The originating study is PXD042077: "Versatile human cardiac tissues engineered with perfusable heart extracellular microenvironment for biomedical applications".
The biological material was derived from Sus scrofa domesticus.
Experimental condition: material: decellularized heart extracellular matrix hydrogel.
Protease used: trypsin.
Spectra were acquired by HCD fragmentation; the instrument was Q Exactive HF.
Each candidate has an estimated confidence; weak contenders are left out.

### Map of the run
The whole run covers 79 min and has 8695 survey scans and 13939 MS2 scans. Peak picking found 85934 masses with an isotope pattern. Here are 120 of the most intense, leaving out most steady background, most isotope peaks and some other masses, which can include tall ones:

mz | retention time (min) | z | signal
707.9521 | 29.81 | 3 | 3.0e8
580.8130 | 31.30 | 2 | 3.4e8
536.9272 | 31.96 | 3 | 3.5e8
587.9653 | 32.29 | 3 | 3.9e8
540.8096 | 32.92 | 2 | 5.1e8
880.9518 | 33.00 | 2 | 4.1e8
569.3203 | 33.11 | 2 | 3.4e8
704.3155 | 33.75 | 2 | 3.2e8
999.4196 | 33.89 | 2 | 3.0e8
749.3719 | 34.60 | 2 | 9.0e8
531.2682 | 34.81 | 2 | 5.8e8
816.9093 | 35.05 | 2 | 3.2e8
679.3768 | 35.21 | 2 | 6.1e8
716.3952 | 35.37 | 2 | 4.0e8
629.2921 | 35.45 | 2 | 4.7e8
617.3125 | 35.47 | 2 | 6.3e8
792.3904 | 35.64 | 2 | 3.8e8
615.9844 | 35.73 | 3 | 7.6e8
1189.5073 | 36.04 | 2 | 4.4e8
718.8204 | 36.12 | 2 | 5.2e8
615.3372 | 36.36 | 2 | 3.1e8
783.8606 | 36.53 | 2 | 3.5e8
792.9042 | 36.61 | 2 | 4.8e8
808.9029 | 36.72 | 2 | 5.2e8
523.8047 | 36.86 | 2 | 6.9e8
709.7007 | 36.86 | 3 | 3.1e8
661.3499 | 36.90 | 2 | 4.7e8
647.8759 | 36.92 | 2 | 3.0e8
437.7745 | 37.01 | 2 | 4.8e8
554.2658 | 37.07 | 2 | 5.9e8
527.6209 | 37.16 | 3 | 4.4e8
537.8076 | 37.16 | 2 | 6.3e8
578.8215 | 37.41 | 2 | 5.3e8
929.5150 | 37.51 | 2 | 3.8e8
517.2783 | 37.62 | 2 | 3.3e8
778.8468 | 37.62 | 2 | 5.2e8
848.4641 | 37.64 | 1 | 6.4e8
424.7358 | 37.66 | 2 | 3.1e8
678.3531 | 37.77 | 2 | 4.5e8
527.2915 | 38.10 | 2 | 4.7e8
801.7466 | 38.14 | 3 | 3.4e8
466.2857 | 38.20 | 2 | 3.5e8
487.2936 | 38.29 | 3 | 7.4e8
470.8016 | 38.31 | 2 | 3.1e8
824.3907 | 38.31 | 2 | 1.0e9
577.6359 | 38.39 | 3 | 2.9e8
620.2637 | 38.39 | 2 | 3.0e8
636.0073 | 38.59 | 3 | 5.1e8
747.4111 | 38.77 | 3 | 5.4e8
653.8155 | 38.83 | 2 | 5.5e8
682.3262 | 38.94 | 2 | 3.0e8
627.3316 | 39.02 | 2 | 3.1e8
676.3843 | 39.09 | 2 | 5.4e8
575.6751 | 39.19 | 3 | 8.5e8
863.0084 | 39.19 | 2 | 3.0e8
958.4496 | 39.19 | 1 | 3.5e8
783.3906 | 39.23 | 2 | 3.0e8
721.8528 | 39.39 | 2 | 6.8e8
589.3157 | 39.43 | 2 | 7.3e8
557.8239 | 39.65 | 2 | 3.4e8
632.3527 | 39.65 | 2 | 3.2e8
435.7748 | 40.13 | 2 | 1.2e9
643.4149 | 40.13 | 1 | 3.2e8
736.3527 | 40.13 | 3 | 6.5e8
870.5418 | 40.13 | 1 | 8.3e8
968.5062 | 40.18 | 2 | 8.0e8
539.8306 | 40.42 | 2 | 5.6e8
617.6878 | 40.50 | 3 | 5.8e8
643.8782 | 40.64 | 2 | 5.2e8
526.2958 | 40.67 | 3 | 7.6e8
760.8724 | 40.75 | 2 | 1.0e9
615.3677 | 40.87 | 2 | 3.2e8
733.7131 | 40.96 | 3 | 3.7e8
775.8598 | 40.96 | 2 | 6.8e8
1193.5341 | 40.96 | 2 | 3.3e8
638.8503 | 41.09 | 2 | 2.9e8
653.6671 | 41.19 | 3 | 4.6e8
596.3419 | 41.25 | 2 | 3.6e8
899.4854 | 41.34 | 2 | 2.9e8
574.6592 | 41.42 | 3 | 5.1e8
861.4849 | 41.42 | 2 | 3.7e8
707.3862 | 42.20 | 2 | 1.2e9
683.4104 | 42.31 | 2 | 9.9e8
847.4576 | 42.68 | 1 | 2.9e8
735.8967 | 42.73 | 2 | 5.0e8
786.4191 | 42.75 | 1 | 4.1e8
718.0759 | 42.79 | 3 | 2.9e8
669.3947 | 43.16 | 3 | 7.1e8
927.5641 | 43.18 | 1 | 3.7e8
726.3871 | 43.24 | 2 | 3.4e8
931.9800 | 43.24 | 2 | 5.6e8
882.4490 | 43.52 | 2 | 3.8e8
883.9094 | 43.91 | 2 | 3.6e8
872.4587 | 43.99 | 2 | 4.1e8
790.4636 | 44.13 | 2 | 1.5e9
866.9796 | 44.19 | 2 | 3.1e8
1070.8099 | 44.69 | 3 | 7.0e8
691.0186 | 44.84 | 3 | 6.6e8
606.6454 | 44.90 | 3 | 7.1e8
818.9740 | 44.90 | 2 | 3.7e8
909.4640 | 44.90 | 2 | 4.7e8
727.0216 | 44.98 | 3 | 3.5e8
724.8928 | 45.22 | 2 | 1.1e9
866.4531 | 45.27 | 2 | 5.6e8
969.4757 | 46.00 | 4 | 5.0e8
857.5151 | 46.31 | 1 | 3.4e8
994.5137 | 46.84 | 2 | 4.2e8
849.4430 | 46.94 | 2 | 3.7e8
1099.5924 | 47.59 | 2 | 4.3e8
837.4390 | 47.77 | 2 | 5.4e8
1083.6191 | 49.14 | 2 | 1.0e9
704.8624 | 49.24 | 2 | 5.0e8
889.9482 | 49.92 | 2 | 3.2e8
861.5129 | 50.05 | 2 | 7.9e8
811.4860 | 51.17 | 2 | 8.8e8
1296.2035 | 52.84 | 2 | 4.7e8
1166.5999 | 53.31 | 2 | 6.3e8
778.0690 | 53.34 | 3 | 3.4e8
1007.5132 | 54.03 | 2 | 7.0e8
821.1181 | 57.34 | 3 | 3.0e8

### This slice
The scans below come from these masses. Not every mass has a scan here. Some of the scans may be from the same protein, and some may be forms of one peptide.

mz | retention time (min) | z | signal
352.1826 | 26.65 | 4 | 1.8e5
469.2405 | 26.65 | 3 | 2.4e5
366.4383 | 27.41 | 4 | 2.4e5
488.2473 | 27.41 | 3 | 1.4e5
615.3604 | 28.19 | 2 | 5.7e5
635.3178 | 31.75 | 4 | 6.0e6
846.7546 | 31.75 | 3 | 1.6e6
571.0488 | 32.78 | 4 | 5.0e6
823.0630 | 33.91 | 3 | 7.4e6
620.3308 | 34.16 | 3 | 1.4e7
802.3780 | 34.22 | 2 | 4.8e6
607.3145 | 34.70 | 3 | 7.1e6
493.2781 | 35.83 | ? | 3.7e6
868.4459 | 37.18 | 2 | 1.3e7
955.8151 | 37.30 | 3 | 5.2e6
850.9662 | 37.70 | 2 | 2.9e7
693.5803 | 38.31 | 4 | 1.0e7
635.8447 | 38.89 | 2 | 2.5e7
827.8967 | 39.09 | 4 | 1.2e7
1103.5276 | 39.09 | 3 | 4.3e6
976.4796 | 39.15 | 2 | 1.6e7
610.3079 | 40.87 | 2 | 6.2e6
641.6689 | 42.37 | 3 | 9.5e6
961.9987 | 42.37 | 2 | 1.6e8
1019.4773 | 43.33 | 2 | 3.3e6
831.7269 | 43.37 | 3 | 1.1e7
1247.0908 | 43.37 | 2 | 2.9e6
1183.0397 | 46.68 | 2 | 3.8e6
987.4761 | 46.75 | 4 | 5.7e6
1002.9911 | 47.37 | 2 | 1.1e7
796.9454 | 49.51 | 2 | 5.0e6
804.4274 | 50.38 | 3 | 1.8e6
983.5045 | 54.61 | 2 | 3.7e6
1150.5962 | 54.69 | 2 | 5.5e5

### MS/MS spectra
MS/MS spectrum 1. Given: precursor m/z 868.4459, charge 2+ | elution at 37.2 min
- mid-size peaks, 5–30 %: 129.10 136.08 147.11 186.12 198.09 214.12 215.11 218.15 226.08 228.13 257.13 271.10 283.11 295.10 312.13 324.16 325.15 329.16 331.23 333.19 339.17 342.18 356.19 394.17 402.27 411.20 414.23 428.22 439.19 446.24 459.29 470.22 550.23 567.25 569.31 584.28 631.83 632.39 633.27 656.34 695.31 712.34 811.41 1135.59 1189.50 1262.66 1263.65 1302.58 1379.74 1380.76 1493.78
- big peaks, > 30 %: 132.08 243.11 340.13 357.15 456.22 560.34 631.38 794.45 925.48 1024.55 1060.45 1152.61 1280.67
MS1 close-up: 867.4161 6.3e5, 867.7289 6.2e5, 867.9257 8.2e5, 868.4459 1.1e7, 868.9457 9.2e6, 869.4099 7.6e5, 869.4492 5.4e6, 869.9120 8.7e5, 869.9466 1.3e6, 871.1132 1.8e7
Interpretation: no confident match

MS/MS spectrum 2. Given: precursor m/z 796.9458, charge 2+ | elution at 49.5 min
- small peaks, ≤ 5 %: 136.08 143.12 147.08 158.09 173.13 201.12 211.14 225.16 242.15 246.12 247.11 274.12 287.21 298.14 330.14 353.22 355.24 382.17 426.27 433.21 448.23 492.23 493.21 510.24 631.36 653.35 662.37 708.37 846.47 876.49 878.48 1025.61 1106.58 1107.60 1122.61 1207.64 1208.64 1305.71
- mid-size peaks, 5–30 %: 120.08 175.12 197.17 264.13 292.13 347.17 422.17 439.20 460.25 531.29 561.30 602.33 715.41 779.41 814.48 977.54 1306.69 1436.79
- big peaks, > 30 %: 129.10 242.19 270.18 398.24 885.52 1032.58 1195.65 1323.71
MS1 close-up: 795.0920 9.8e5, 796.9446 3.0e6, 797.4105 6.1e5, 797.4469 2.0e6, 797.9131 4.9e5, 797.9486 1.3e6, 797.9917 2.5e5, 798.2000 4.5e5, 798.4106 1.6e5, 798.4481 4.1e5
Interpretation: (cam)-VIQYFAVIAAIGDR - leaning, 80%
Fragment annotation:
immonium F 120.08
a(1) 129.10
immonium Y 136.08
y(1)-NH3 158.09
y(1) 175.12
int(IQ) 242.15
a(2) 242.19
int(QY-CO) 264.13
b(2) 270.18
int(QY) 292.13
y(3)-NH3 330.14
y(3) 347.17
int(AVIA) 355.24
int(YFA) 382.17
b(3) 398.24
int(QYF) 439.20
y(4) 460.25
int(QYFA) 510.24
y(5) 531.29
b(4) 561.30
y(6) 602.33
y(12)-H2O^2 653.35
b(5) 708.37
y(7) 715.41
b(6) 779.41
y(8) 814.48
b(7) 878.48
y(9) 885.52
y(10) 1032.58
y(11) 1195.65
y(12)-H2O 1305.71
y(12)-NH3 1306.69
y(12) 1323.71
y(13) 1436.79

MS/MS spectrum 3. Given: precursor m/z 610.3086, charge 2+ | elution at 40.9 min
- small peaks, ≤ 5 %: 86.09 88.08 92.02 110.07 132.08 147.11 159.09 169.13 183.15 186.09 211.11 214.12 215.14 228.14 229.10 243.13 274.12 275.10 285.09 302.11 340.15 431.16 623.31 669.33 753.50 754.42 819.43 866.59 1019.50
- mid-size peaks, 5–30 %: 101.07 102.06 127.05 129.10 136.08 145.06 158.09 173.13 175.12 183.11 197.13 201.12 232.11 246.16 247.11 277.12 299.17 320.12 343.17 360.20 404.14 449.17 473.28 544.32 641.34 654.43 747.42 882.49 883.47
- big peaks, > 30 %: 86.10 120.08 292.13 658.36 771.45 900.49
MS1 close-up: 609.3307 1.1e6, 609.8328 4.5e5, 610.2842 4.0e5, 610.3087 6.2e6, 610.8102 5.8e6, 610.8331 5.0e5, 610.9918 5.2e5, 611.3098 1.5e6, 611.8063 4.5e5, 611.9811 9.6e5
Interpretation: (cam)-DFELNALNAR - tentative, 60%; D(cam)FELNALNAR - doubtful, 5%
The site of the modification is ambiguous.
Fragment annotation (top candidate):
immonium L/I 86.10
immonium E 102.06
immonium F 120.08
a(1) 145.06
y(1)-NH3 158.09
y(1) 175.12
int(NA) 186.09
int(EL-CO) 215.14
int(LN) 228.14
int(EL) 243.13
y(2) 246.16
int(FE) 277.12
a(2) 292.13
int(LNA) 299.17
b(2)-H2O 302.11
b(2) 320.12
y(3)-NH3 343.17
y(3) 360.20
b(3)-H2O 431.16
b(3) 449.17
y(4) 473.28
y(5) 544.32
y(6)-NH3 641.34
y(6) 658.36
y(7)-NH3 754.42
y(7) 771.45
y(8)-H2O 882.49
y(8)-NH3 883.47
y(8) 900.49

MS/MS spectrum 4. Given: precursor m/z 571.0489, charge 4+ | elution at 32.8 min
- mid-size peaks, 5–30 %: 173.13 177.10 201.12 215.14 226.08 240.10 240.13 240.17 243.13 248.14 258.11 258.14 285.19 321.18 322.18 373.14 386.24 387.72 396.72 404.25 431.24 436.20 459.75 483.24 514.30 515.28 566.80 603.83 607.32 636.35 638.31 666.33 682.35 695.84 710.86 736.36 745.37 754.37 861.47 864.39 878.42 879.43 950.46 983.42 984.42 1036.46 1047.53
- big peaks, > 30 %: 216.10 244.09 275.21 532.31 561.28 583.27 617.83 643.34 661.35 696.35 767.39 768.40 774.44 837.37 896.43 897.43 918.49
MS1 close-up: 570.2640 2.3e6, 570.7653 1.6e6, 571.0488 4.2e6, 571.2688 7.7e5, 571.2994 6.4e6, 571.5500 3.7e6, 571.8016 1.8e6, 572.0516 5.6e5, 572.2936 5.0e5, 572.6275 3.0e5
Interpretation: (cam)-VKLEQHVDDLEGSLEQEKK - leaning, 70%
Fragment annotation:
int(SL-CO) 173.13
int(SL) 201.12
int(LE-CO) 215.14
int(EQ-H2O) 240.10
int(LE) 243.13
int(EQ) 258.11
y(4)-NH3^2 258.14
y(2) 275.21
b(2) 285.19
y(5)-H2O^2 322.18
y(3)-H2O 386.24
y(6)^2 387.72
b(6)^2 396.72
y(3) 404.25
y(7)^2 431.24
y(8)^2 459.75
y(4)-H2O 514.30
y(4)-NH3 515.28
y(4) 532.31
b(9)^2 561.28
precursor-NH3^4 566.80
b(10)^2 617.83
y(5)-H2O 643.34
y(5) 661.35
y(17)^3 666.33
b(11)^2 682.35
y(12)^2 695.84
b(12)^2 710.86
y(13)^2 745.37
b(13)^2 754.37
y(6) 774.44
y(7) 861.47
y(8) 918.49
y(9) 1047.53

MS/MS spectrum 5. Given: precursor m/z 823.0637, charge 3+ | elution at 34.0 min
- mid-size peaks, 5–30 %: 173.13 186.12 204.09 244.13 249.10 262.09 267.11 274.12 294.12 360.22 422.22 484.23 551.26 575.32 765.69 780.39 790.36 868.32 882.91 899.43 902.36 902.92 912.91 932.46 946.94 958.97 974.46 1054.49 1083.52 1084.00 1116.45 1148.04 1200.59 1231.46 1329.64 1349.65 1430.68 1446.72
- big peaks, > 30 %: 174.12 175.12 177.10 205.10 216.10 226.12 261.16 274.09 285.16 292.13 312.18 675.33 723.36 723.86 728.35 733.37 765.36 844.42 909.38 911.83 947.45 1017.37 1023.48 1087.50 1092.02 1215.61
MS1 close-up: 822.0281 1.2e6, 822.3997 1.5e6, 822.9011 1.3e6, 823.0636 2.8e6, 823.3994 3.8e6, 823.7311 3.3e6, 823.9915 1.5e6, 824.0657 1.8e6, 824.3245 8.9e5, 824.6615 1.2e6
Interpretation: (cam)-VQHELDEAEERADIAESQVNK - doubtful, 35%
Fragment annotation:
y(2)-NH3 244.13
y(2) 261.16
b(2) 285.16
y(3) 360.22
b(3) 422.22
b(4) 551.26
y(5) 575.32
y(19)^3 728.35
y(14)^2 780.39
b(13)^2 790.36
b(16)^2 946.94
y(17)^2 958.97
y(18)^2 1023.48
b(18)^2 1054.49
y(19)^2 1092.02

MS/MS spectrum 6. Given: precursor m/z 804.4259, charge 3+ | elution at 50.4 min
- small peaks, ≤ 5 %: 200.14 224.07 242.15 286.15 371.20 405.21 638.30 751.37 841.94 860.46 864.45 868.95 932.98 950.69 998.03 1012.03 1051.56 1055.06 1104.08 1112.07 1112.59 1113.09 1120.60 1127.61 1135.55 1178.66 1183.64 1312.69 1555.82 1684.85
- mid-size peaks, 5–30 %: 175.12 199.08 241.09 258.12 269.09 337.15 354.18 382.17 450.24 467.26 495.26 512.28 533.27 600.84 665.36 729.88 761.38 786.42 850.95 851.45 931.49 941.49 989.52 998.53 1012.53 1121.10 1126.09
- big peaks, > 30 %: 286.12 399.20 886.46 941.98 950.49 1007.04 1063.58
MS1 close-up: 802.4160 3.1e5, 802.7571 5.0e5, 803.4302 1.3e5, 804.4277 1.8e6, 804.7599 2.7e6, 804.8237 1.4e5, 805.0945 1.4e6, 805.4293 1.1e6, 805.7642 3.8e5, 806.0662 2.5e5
Interpretation: (cam)-NNLLQAELEELRAVVEQTER - leaning, 65%
Fragment annotation:
y(1) 175.12
int(LQ) 242.15
a(2) 258.12
b(2)-NH3 269.09
b(2) 286.12
a(3) 371.20
b(3)-NH3 382.17
b(3) 399.20
y(3) 405.21
b(4)-NH3 495.26
b(4) 512.28
y(4) 533.27
y(10)^2 600.84
y(11)^2 665.36
y(12)^2 729.88
y(6) 761.38
y(13)^2 786.42
y(14)-H2O^2 841.94
y(14)^2 850.95
y(14)^2 isotope 851.45
y(7) 860.46
y(15)^2 886.46
y(8) 931.49
y(16)-H2O^2 941.49
y(16)-NH3^2 941.98
y(16)^2 950.49
y(17)-H2O^2 998.03
y(17)-NH3^2 998.53
y(17)^2 1007.04
y(18)-NH3^2 1055.06
y(18)^2 1063.58
y(19)^2 1120.60
y(19)^2 isotope 1121.10
y(10)-NH3 1183.64
y(11)-NH3 1312.69

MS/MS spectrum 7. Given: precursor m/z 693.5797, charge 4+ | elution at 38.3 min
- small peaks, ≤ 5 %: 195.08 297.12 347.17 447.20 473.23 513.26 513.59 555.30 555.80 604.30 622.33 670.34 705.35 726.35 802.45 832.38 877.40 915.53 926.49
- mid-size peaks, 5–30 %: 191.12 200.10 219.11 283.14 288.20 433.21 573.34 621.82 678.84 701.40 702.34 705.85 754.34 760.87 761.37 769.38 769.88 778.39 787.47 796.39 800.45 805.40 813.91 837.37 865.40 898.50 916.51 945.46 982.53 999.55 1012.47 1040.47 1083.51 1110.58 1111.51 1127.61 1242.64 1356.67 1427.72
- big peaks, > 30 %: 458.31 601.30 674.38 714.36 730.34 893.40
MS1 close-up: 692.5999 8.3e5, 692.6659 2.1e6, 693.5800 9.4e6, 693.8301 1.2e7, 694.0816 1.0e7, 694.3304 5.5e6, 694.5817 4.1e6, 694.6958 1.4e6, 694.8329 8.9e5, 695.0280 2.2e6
Interpretation: unassigned

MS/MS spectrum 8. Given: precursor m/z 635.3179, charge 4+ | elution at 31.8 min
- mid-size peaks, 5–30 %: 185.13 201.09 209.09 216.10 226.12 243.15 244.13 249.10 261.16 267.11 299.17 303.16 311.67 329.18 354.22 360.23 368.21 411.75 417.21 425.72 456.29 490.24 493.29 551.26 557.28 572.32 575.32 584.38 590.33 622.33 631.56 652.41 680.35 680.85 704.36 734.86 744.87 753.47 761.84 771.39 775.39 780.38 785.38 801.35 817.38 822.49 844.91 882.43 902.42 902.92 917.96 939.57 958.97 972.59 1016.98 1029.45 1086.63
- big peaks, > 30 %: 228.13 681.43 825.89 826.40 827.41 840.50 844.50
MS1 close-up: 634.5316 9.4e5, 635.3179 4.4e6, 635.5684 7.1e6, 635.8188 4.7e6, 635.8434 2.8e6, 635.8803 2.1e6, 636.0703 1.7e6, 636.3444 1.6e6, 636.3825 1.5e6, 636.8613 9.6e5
Interpretation: KVQHELDEAEERADIAESQVNK - confident, 99%
Fragment annotation:
y(2)-H2O 243.15
y(2)-NH3 244.13
y(2) 261.16
b(5)-NH3^2 303.16
b(5)^2 311.67
y(3) 360.23
b(6)^2 368.21
b(7)-NH3^2 417.21
b(7)^2 425.72
b(8)^2 490.24
b(4) 493.29
y(5) 575.32
b(5) 622.33
y(12)^2 680.35
y(6) 704.36
y(13)^2 744.87
y(14)-H2O^2 771.39
y(7) 775.39
y(14)^2 780.38
b(14)-NH3^2 817.38
b(14)^2 825.89
y(15)^2 844.91
b(15)^2 882.43
y(16)^2 902.42
y(16)^2 isotope 902.92
b(16)^2 917.96
y(17)^2 958.97
b(18)-H2O^2 1016.98

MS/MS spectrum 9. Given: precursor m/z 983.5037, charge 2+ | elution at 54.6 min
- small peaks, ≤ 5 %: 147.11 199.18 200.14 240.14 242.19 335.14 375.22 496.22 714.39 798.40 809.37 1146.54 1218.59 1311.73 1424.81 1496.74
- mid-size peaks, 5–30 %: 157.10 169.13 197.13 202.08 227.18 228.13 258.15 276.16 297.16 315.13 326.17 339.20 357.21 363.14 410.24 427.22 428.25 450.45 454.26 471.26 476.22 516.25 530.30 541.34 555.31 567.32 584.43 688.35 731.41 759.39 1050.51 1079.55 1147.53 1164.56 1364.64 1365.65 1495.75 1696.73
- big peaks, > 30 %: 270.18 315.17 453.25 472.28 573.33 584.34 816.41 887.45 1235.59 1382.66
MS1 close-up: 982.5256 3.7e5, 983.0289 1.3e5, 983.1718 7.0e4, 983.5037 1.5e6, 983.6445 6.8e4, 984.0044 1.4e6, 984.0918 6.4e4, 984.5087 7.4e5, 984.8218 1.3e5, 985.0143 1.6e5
Interpretation: (carb)-LLSNLFANYAGADTPVEK - fairly confident, 85%
Fragment annotation:
y(1) 147.11
b(1) 157.10
int(PV-CO) 169.13
int(PV) 197.13
int(NL-CO) 200.14
int(SN) 202.08
int(NL) 228.13
a(2) 242.19
y(2)-H2O 258.15
b(2) 270.18
y(2) 276.16
int(LSN-H2O) 297.16
int(AGAD) 315.13
int(LSN) 315.17
int(PVE) 326.17
b(3)-H2O 339.20
b(3) 357.21
y(3) 375.22
int(TPVE) 427.22
int(LSNL) 428.25
b(4)-H2O 453.25
b(4) 471.26
y(4) 472.28
y(5)-H2O 555.31
b(5)-NH3 567.32
y(5) 573.33
b(5) 584.34
y(6) 688.35
b(6) 731.41
y(7) 759.39
y(8)-H2O 798.40
y(8) 816.41
y(9) 887.45
y(10) 1050.51
b(9) 1079.55
y(11)-H2O 1146.54
y(11)-NH3 1147.53
y(11) 1164.56
y(12) 1235.59
y(13)-H2O 1364.64
y(13)-H2O isotope 1365.65
y(13) 1382.66
y(14) 1495.75

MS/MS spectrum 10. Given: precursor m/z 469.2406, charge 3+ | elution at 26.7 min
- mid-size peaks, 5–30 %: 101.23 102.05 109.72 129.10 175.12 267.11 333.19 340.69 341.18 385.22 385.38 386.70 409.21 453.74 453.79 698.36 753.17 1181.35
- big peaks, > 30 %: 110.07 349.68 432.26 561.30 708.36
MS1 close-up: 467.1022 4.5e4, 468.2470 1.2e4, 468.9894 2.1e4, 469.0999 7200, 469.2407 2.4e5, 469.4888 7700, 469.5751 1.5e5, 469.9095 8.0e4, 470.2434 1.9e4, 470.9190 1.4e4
Interpretation: LRDWHHEVSAR - confident, 99%
Fragment annotation:
immonium E 102.05
immonium H 110.07
y(1) 175.12
int(HE) 267.11
y(3) 333.19
y(6)^2 349.68
b(3) 385.22
y(7)-H2O^2 409.21
y(4) 432.26
y(5) 561.30
y(6) 698.36
b(5) 708.36

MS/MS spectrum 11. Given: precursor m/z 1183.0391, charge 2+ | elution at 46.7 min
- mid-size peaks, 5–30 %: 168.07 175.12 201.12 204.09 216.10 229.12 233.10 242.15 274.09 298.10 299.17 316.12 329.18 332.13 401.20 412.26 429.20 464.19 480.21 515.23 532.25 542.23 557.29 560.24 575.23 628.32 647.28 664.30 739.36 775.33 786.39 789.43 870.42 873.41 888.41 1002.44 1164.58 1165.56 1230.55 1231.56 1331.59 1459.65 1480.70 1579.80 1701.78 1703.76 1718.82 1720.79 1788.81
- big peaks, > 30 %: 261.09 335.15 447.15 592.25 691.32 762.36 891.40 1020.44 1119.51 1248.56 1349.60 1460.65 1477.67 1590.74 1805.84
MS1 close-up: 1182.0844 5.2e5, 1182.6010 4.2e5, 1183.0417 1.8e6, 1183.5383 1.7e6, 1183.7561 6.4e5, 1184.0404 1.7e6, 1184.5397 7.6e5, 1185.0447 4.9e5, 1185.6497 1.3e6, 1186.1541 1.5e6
Interpretation: MEADLSQLQTEVEEAVQEC(cam)R - confident, 99%
Fragment annotation:
y(1) 175.12
int(LS) 201.12
int(SQ) 216.10
int(DL) 229.12
a(2) 233.10
int(QL) 242.15
b(2) 261.09
int(EAD-H2O) 298.10
int(AVQ) 299.17
int(EAD) 316.12
int(LSQ) 329.18
b(3) 332.13
y(2) 335.15
int(EADL) 429.20
b(4) 447.15
y(3) 464.19
a(5) 532.25
b(5)-H2O 542.23
b(5) 560.24
y(4)-NH3 575.23
y(4) 592.25
y(5) 691.32
y(6) 762.36
b(7) 775.33
b(8) 888.41
y(7) 891.40
y(8) 1020.44
y(9) 1119.51
y(10)-H2O 1230.55
y(10)-H2O isotope 1231.56
y(10) 1248.56
y(11)-H2O 1331.59
y(11) 1349.60
y(12)-H2O 1459.65
y(12)-NH3 1460.65
y(12) 1477.67
y(13) 1590.74
y(14)-NH3 1701.78
y(15)-NH3 1788.81
y(15) 1805.84

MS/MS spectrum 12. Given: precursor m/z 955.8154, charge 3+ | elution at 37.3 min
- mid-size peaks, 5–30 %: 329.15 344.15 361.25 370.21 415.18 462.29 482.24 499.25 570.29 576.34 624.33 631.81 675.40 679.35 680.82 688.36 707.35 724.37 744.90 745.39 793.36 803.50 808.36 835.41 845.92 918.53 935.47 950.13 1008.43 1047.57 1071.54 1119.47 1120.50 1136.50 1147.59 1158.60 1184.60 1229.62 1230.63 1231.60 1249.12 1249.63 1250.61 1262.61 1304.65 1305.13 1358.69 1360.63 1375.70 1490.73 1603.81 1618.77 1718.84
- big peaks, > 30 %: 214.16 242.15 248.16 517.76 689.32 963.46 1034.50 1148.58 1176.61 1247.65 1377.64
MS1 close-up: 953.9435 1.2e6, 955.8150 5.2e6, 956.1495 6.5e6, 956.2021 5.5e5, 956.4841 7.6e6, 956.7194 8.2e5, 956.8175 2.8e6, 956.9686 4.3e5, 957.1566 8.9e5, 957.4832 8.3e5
Interpretation: (cam)-ALQEAHQQALDDLQAEEDKVNTLTK - leaning, 65%
Fragment annotation:
a(2) 214.16
b(2) 242.15
y(2) 248.16
int(QEA) 329.15
int(LDD) 344.15
y(3) 361.25
b(3) 370.21
int(ALDD) 415.18
y(4) 462.29
b(8)^2 482.24
b(4) 499.25
b(9)^2 517.76
b(5) 570.29
y(5) 576.34
y(11)^2 624.33
b(11)^2 631.81
y(6) 675.40
y(12)-H2O^2 679.35
b(12)-NH3^2 680.82
y(12)^2 688.36
b(12)^2 689.32
b(6) 707.35
y(13)^2 744.90
y(7) 803.50
b(7) 835.41
y(8) 918.53
a(8) 935.47
precursor-NH3^3 950.13
b(8) 963.46
b(9) 1034.50
y(9) 1047.57
y(19)-NH3^2 1071.54
b(10) 1147.59
y(20)^2 1148.58
y(10)-H2O 1158.60
y(10) 1176.61
y(11)-H2O 1229.62
y(11)-NH3 1230.63
y(11) 1247.65
b(11) 1262.61
y(12)-NH3 1358.69
b(12)-NH3 1360.63
y(12) 1375.70
b(12) 1377.64
b(13) 1490.73
y(14) 1603.81
b(14) 1618.77
y(15) 1718.84

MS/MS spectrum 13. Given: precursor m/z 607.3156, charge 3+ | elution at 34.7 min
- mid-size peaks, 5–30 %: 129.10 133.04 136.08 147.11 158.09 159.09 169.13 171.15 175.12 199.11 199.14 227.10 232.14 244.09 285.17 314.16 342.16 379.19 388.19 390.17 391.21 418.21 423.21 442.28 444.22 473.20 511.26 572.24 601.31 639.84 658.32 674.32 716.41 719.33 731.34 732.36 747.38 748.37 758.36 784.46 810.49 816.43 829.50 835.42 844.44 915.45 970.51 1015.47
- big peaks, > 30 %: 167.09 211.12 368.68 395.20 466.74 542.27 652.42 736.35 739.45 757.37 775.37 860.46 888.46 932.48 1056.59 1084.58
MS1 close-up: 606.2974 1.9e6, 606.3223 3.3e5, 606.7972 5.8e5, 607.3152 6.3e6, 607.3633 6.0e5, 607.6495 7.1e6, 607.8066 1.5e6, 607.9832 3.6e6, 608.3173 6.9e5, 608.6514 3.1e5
Interpretation: KDLFIEADLM(cam)SPLDR - doubtful, 30%; KDLFIEADLMSPLD(cam)R - doubtful, 10%
The site of the modification is ambiguous.
Fragment annotation (top candidate):
y(1)-NH3 158.09
y(1) 175.12
b(2)-NH3 227.10
y(6)-H2O^2 379.19
y(6)^2 388.19
b(8)^2 466.74
precursor-H2O^3 601.31
y(12)^2 732.36
y(6)-H2O 757.37
y(6)-NH3 758.36
y(6) 775.37
y(7) 888.46
b(8)-NH3 915.45
b(8) 932.48

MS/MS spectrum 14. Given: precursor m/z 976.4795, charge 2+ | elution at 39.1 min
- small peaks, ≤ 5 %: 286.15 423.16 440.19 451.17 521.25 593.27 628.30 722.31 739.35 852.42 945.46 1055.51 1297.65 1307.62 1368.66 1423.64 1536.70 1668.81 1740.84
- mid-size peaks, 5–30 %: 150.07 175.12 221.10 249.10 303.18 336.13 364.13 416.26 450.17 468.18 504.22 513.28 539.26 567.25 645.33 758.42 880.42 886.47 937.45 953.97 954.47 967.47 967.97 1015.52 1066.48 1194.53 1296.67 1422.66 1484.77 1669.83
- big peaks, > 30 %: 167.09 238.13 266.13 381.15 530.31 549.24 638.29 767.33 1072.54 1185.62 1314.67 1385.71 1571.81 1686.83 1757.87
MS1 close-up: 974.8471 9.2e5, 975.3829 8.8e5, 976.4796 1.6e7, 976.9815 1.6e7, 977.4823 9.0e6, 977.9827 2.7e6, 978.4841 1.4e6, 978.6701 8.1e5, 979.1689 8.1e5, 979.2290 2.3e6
Interpretation: (cam)-HADSVAELGEQIDNLQR - tentative, 60%; H(cam)ADSVAELGEQIDNLQR - doubtful, 30%
The site of the modification is ambiguous.
Fragment annotation (top candidate):
a(1) 167.09
y(1) 175.12
a(2) 238.13
b(2) 266.13
y(2)-NH3 286.15
y(2) 303.18
b(3) 381.15
y(3) 416.26
a(4) 440.19
b(4)-H2O 450.17
b(4) 468.18
y(4)-NH3 513.28
y(4) 530.31
a(5) 539.26
b(5)-H2O 549.24
b(5) 567.25
y(5)-NH3 628.30
b(6) 638.29
y(5) 645.33
y(6) 758.42
b(7) 767.33
a(8) 852.42
b(8) 880.42
y(7) 886.47
b(9) 937.45
precursor-H2O^2 967.47
precursor-NH3^2 967.97
y(8) 1015.52
y(9)-NH3 1055.51
b(10) 1066.48
y(9) 1072.54
y(10) 1185.62
b(11) 1194.53
y(11)-H2O 1296.67
b(12) 1307.62
y(11) 1314.67
y(12) 1385.71
b(13) 1422.66
y(13) 1484.77
b(14) 1536.70
y(14) 1571.81
y(15)-H2O 1668.81
y(15) 1686.83
y(16)-NH3 1740.84
y(16) 1757.87

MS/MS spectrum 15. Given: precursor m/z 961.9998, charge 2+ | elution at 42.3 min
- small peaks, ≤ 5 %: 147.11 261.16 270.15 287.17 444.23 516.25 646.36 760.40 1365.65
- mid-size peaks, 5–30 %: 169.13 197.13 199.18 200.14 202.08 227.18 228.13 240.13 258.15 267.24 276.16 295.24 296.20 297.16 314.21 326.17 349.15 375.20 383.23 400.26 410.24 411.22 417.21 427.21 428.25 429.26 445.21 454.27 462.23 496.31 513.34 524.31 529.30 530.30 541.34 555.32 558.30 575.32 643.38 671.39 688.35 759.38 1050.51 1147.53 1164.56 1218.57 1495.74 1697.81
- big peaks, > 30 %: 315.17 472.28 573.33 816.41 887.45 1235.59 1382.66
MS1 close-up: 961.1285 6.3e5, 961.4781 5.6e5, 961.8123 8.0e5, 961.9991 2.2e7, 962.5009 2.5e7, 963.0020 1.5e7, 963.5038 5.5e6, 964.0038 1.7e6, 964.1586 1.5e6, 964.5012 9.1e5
Relative to scan 9, this peptide measures about 43.01 Da lighter. Shared peaks include that scan's y(7), y(8), y(9), y(10), y(11), y(12), y(13) and y(14). Shifted by that mass: that scan's b(2) to 227.18, b(3) to 314.21, b(4) to 428.25, b(5) to 541.34.
Interpretation: LLSNLFANYAGADTPVEK - confident, 99%
Fragment annotation:
y(1) 147.11
int(PV-CO) 169.13
int(PV) 197.13
a(2) 199.18
int(NL-CO) 200.14
int(SN) 202.08
b(2) 227.18
int(NL) 228.13
y(2)-H2O 258.15
int(LF) 261.16
y(2) 276.16
b(3)-H2O 296.20
int(LSN-H2O) 297.16
b(3) 314.21
int(LSN) 315.17
int(PVE) 326.17
int(ANY) 349.15
int(NLF) 375.20
a(4) 400.26
b(4)-H2O 410.24
b(4)-NH3 411.22
b(4) 428.25
y(9)^2 444.23
y(4)-H2O 454.27
int(SNLF) 462.23
y(4) 472.28
a(5) 513.34
b(5)-NH3 524.31
b(5) 541.34
y(5)-H2O 555.32
y(5) 573.33
y(6) 688.35
y(7) 759.38
y(8) 816.41
y(9) 887.45
y(10) 1050.51
y(11)-NH3 1147.53
y(11) 1164.56
y(12)-NH3 1218.57
y(12) 1235.59
y(13) 1382.66
y(14) 1495.74

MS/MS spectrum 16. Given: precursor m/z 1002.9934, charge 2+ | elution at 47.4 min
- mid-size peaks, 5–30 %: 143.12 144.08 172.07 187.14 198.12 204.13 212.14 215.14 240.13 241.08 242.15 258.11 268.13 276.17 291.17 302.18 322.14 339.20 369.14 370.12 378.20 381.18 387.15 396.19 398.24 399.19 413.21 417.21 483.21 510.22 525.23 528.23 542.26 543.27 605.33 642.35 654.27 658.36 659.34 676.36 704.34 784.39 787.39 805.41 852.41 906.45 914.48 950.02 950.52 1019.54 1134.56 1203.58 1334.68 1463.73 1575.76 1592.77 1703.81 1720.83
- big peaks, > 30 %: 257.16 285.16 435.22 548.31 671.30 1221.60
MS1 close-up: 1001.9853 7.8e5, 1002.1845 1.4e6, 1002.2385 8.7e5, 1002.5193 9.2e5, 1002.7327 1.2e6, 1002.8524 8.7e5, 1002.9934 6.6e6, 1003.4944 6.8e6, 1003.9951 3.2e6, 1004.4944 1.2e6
Interpretation: (cam)-NLQEEISDLTEQLGSSGK - leaning, 70%
Fragment annotation:
a(1) 144.08
b(1) 172.07
int(LT-CO) 187.14
y(2) 204.13
int(LT) 215.14
int(LQ) 242.15
a(2) 257.16
int(QE) 258.11
b(2)-NH3 268.13
b(2) 285.16
y(3) 291.17
int(QEE-H2O) 369.14
y(4) 378.20
int(QEE) 387.15
b(3)-NH3 396.19
b(3) 413.21
y(5)-H2O 417.21
y(5) 435.22
b(4)-NH3 525.23
b(4) 542.26
y(6) 548.31
b(5)-NH3 654.27
y(7)-H2O 658.36
y(7)-NH3 659.34
b(5) 671.30
y(7) 676.36
b(6) 784.39
y(8)-H2O 787.39
y(8) 805.41
y(9) 906.45
y(10) 1019.54
y(11) 1134.56
y(12)-H2O 1203.58
y(12) 1221.60
y(13) 1334.68
y(14) 1463.73
y(15) 1592.77
y(16)-NH3 1703.81
y(16) 1720.83

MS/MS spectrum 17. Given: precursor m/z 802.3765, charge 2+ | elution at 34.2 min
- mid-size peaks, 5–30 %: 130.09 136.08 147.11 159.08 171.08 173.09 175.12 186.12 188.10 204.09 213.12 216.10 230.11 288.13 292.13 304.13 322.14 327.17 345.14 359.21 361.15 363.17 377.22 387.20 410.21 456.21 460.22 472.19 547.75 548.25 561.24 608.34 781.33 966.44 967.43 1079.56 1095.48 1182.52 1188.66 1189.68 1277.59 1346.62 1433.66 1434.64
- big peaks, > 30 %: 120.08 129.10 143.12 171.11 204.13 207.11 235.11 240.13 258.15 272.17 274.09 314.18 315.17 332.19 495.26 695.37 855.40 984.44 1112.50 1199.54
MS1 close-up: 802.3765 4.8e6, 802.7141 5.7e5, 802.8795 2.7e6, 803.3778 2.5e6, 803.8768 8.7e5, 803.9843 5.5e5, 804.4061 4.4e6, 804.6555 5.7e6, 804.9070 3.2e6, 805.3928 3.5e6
Interpretation: VASFSQEC(cam)SLYQGK - confident, 99%
Fragment annotation:
immonium F 120.08
y(1)-H2O 129.10
y(1)-NH3 130.09
immonium Y 136.08
a(2) 143.12
y(1) 147.11
int(AS) 159.08
b(2) 171.11
y(2)-H2O 186.12
int(SQ-CO) 188.10
y(2) 204.13
int(SF-CO) 207.11
int(SQ) 216.10
int(SF) 235.11
b(3)-H2O 240.13
b(3) 258.15
int(YQ) 292.13
int(SFS-H2O) 304.13
y(3)-H2O 314.18
y(3)-NH3 315.17
int(SFS) 322.14
y(3) 332.19
int(SQE) 345.14
int(C(cam)SL) 361.15
int(FSQ) 363.17
b(4)-H2O 387.20
y(4) 495.26
y(9)-H2O^2 547.75
y(9)-H2O^2 isotope 548.25
y(5) 608.34
y(6) 695.37
y(7) 855.40
y(8)-H2O 966.44
y(8)-NH3 967.43
y(8) 984.44
y(9)-NH3 1095.48
y(9) 1112.50
y(10)-NH3 1182.52
y(10) 1199.54
y(11) 1346.62

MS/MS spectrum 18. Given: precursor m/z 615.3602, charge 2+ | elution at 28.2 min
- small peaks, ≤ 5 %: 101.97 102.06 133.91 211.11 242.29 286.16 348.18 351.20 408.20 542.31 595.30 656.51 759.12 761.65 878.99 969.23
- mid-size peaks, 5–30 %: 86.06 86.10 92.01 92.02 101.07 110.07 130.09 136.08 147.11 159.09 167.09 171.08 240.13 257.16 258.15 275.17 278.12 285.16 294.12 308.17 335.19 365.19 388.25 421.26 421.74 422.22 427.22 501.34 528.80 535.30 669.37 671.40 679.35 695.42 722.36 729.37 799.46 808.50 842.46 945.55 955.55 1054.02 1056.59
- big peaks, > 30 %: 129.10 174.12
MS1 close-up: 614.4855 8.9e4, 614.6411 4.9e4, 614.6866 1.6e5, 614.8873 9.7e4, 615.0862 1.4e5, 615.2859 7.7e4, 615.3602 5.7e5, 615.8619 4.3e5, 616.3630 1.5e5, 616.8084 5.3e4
Interpretation: VRDC(cam)VVIIQK - doubtful, 35%
Fragment annotation:
immonium L/I 86.10
immonium Q 101.07
y(1)-H2O 129.10
y(1)-NH3 130.09
y(1) 147.11
y(2)-H2O 257.16
y(2)-NH3 258.15
y(2) 275.17
b(6)^2 365.19
y(3) 388.25
b(7)^2 421.74
y(4) 501.34
b(9)^2 542.31
b(6) 729.37
b(7) 842.46
b(8) 955.55

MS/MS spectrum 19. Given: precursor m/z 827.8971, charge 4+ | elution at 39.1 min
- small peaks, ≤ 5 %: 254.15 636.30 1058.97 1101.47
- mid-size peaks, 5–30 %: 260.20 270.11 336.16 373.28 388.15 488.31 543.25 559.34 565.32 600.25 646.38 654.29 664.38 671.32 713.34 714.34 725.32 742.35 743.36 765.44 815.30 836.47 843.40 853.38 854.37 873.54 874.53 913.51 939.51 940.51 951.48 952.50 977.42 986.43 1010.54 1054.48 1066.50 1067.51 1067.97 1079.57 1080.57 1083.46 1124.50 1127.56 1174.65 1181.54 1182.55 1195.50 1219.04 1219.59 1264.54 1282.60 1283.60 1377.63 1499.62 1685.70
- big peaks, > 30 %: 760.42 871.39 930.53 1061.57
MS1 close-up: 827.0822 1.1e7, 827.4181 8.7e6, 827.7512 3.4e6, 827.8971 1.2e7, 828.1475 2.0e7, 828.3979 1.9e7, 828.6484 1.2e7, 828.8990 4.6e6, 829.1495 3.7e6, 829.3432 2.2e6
Interpretation: QREEQAEPDGTEEADKSAYLMGLNSADLLK - confident, 99%
Fragment annotation:
y(2) 260.20
int(PDG) 270.11
b(5)^2 336.16
y(3) 373.28
int(NSAD) 388.15
y(4) 488.31
b(4) 543.25
y(5) 559.34
y(6) 646.38
b(5)-NH3 654.29
b(5) 671.32
b(6)-NH3 725.32
b(6) 742.35
y(7) 760.42
a(7) 843.40
b(7)-H2O 853.38
b(7)-NH3 854.37
b(7) 871.39
y(9)-NH3 913.51
y(9) 930.53
b(18)-H2O^2 977.42
b(18)^2 986.43
b(19)-H2O^2 1058.97
y(10) 1061.57
b(19)^2 1067.97
b(9) 1083.46
b(20)^2 1124.50
y(11) 1174.65
y(23)^2 1219.59
b(13) 1499.62
b(15) 1685.70

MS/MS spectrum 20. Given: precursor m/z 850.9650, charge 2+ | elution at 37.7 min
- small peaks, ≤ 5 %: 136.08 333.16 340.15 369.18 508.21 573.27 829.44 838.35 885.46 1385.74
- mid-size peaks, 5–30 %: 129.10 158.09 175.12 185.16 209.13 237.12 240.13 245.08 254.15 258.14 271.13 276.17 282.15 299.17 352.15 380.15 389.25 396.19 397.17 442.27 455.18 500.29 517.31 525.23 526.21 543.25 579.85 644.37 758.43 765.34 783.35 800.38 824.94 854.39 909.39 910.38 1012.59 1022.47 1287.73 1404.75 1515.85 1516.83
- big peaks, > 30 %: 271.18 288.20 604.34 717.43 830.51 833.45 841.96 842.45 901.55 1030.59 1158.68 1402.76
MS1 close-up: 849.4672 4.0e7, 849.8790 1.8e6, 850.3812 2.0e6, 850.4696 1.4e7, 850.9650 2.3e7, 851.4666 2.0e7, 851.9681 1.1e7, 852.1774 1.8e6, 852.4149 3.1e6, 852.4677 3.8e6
Interpretation: unidentified

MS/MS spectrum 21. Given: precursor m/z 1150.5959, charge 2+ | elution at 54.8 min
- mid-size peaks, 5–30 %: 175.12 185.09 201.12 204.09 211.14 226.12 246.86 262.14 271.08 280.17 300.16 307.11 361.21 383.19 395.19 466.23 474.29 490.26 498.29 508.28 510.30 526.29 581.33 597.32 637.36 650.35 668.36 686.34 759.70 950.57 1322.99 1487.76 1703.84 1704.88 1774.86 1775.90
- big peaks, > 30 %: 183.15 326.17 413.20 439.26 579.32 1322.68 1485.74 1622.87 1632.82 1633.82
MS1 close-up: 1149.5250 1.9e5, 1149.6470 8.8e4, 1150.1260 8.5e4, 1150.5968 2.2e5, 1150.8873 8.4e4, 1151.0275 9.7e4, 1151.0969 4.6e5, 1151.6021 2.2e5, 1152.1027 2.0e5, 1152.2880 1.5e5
Interpretation: SPLDLAAFYGDAETVLYLVDK - confident, 99%
Fragment annotation:
int(PL-CO) 183.15
b(2) 185.09
int(TV) 201.12
int(PL) 211.14
y(2) 262.14
b(3)-H2O 280.17
int(DLA) 300.16
int(PLD) 326.17
y(3) 361.21
b(4)-H2O 395.19
b(4) 413.20
int(PLDL) 439.26
y(4) 474.29
a(5) 498.29
b(5)-H2O 508.28
int(PLDLA) 510.30
b(5) 526.29
b(6)-H2O 579.32
int(PLDLAA) 581.33
b(6) 597.32
y(5) 637.36
b(7)-H2O 650.35
b(7) 668.36
y(8) 950.57
y(12) 1322.68
y(13) 1485.74
y(14) 1632.82
y(14) isotope 1633.82
y(15) 1703.84
y(16) 1774.86

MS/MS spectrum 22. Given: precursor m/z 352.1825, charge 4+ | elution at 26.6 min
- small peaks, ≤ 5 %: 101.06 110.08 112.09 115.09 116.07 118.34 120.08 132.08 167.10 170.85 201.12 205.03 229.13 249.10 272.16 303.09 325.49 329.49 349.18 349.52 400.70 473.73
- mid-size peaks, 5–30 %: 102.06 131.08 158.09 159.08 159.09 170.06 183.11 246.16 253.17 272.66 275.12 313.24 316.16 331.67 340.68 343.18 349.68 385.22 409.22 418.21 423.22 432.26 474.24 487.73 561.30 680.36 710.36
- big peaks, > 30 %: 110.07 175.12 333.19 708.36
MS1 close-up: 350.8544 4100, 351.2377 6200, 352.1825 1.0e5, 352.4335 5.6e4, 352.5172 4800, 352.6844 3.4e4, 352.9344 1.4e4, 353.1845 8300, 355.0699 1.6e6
Same neutral mass as scan 10, at another charge and at about the same time. Shared peaks include that scan's b(3), b(5), y(1), y(3), y(4), y(5) and y(6)^2.
Interpretation: LRDWHHEVSAR - confident, 99%
Fragment annotation:
immonium E 102.06
immonium H 110.07
immonium R-NH3 112.09
int(SA-CO) 131.08
y(1)-NH3 158.09
int(SA) 159.08
immonium W 159.09
y(3)^2 167.10
y(1) 175.12
y(2)-NH3 229.13
y(2) 246.16
b(2)-NH3 253.17
int(HH) 275.12
y(3)-NH3 316.16
b(7)^3 325.49
y(3) 333.19
y(6)^2 349.68
b(3) 385.22
y(7)^2 418.21
b(6)^2 423.22
y(4) 432.26
b(7)^2 487.73
y(5) 561.30
a(5) 680.36
b(5) 708.36

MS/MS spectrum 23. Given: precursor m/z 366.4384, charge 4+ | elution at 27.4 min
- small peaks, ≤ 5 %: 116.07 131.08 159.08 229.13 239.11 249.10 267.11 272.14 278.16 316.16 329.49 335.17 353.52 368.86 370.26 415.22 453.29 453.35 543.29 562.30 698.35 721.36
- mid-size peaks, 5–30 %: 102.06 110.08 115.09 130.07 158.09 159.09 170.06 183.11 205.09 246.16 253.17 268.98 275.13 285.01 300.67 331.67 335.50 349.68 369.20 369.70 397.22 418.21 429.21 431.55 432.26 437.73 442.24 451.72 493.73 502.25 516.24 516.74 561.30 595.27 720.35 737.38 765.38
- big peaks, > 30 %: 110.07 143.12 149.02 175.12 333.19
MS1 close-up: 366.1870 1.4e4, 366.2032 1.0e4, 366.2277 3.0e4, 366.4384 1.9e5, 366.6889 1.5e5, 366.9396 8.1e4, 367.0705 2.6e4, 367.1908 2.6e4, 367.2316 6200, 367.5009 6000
Relative to scan 22, this peptide measures about 57.02 Da heavier. Recurring here: that scan's y(1), y(2), y(3), y(4), y(5), y(6)^2 and y(7)^2. Moved by the same mass, divided by the ion's charge: that scan's b(3) to 442.24, b(5) to 765.38, b(6)^2 to 451.72, b(7)^2 to 516.24.
Interpretation: (cam)-LRDWHHEVSAR - fairly confident, 85%
Fragment annotation:
immonium E 102.06
immonium H 110.07
int(SA-CO) 131.08
a(1) 143.12
y(1)-NH3 158.09
int(SA) 159.08
immonium W 159.09
y(1) 175.12
y(2)-NH3 229.13
int(HE-CO) 239.11
y(2) 246.16
int(HE-H2O) 249.10
int(HE) 267.11
int(RD) 272.14
int(HH) 275.13
y(3)-NH3 316.16
y(3) 333.19
y(6)^2 349.68
y(7)^2 418.21
y(10)^3 431.55
y(4) 432.26
b(3) 442.24
b(6)^2 451.72
y(8)-H2O^2 502.25
b(7)^2 516.24
b(7)^2 isotope 516.74
y(5)-H2O 543.29
y(5) 561.30
int(RDWH) 595.27
y(6) 698.35
b(5) 765.38

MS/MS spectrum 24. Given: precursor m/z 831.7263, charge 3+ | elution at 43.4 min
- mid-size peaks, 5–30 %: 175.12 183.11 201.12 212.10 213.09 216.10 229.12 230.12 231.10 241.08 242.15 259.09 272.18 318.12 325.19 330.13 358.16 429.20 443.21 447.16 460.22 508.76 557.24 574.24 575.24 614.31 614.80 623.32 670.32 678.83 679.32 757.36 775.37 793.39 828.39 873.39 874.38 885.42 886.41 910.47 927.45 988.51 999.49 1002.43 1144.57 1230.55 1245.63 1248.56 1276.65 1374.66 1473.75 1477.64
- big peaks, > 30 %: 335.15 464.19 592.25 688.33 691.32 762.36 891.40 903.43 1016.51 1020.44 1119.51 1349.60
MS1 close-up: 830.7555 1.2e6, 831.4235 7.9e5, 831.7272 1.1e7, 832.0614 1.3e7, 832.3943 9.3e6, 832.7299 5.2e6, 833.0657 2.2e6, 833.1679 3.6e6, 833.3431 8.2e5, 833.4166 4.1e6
Against scan 11, the neutral mass is about 128.09 Da heavier. Shared peaks include scan 11's y(4), y(5), y(6), y(7), y(8), y(9), y(10) and y(11). Moved by the same mass: that scan's b(3) to 460.22 (b(4) here), b(5) to 688.33 (b(6) here), b(7) to 903.43 (b(8) here), b(8) to 1016.51 (b(9) here).
Interpretation: KMEADLSQLQTEVEEAVQEC(cam)R - confident, 99%
Fragment annotation:
y(1) 175.12
int(LS-H2O) 183.11
int(LS) 201.12
int(QT-H2O) 212.10
int(TE-H2O) 213.09
int(SQ) 216.10
int(DL) 229.12
int(QT) 230.12
int(TE) 231.10
int(EE-H2O) 241.08
int(QL) 242.15
int(EE) 259.09
y(2)-NH3 318.12
int(EEA) 330.13
y(2) 335.15
int(EVE) 358.16
int(EADL) 429.20
b(8)-H2O^2 443.21
int(MEAD) 447.16
b(4) 460.22
y(3) 464.19
b(9)^2 508.76
b(5)-H2O 557.24
y(4)-H2O 574.24
y(4) 592.25
b(11)-H2O^2 614.31
b(11)-NH3^2 614.80
b(11)^2 623.32
b(6)-H2O 670.32
b(12)-H2O^2 678.83
b(12)-NH3^2 679.32
b(6) 688.33
y(5) 691.32
b(7)-H2O 757.36
y(6) 762.36
b(7) 775.37
y(7)-H2O 873.39
y(7)-NH3 874.38
b(8)-H2O 885.42
b(8)-NH3 886.41
y(7) 891.40
b(8) 903.43
a(9) 988.51
b(9)-NH3 999.49
y(8)-H2O 1002.43
b(9) 1016.51
y(8) 1020.44
y(9) 1119.51
b(10) 1144.57
y(10)-H2O 1230.55
y(10) 1248.56
y(11) 1349.60
b(12) 1374.66

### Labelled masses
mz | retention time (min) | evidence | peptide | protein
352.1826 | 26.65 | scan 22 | LRDWHHEVSAR | PDLIM5
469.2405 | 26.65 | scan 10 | LRDWHHEVSAR | PDLIM5
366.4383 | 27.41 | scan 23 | (cam)-LRDWHHEVSAR | PDLIM5
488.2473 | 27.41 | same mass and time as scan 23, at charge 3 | (cam)-LRDWHHEVSAR | PDLIM5
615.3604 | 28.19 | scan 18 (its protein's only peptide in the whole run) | VRDC(cam)VVIIQK (only a guess) | MYO10, if the peptide is right (rests on one peptide)
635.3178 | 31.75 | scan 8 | KVQHELDEAEERADIAESQVNK | MYH7
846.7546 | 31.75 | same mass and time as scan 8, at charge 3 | KVQHELDEAEERADIAESQVNK | MYH7
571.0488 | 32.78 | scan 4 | (cam)-VKLEQHVDDLEGSLEQEKK (uncertain) | MYH7, if the peptide is right
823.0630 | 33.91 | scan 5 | (cam)-VQHELDEAEERADIAESQVNK (only a guess) | MYH7, if the peptide is right
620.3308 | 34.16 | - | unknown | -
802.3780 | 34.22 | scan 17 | VASFSQEC(cam)SLYQGK | KNG1
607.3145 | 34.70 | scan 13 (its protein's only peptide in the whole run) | KDLFIEADLM(cam)SPLDR (only a guess) | VPS33B, if the peptide is right (rests on one peptide)
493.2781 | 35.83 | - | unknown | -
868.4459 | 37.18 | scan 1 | unknown | -
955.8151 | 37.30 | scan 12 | (cam)-ALQEAHQQALDDLQAEEDKVNTLTK (uncertain) | MYH7, if the peptide is right
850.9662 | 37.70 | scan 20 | unknown | -
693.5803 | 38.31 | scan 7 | unknown | -
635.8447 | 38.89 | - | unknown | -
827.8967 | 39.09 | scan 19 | QREEQAEPDGTEEADKSAYLMGLNSADLLK | MYH7
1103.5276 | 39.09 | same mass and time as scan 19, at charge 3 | QREEQAEPDGTEEADKSAYLMGLNSADLLK | MYH7
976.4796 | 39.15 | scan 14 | (cam)-HADSVAELGEQIDNLQR (site uncertain) | MYH7 (or a close relative)
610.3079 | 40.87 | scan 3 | (cam)-DFELNALNAR (uncertain) | MYH7, if the peptide is right
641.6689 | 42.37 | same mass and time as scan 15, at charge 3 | LLSNLFANYAGADTPVEK | MYH7
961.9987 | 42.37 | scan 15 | LLSNLFANYAGADTPVEK | MYH7
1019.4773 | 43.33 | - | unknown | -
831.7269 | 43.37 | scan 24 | KMEADLSQLQTEVEEAVQEC(cam)R | MYH7
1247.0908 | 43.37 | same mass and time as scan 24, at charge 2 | KMEADLSQLQTEVEEAVQEC(cam)R | MYH7
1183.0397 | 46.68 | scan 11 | MEADLSQLQTEVEEAVQEC(cam)R | MYH7
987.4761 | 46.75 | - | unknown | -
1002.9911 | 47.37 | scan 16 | (cam)-NLQEEISDLTEQLGSSGK (uncertain) | MYH7, if the peptide is right
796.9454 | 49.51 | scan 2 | (cam)-VIQYFAVIAAIGDR (uncertain) | MYH7, if the peptide is right
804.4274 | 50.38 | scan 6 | (cam)-NNLLQAELEELRAVVEQTER (uncertain) | MYH7, if the peptide is right
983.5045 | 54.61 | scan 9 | (carb)-LLSNLFANYAGADTPVEK | MYH7
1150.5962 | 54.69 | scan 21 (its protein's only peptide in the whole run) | SPLDLAAFYGDAETVLYLVDK | Protein TANC1 (F1RPT3) (rests on one peptide)

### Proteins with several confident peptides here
- Scans 8, 9, 11, 14, 15, 19 and 24: 6 peptides of Myosin-7 (MYH7, P79293). These scans cover residues 368-397, 616-633, 1196-1212, 1729-1749 and 1898-1919 of its 1935 residues. 1 of the peptides could also come from a close relative. Scans 2, 3, 4, 5, 6, 12 and 16 may belong here too.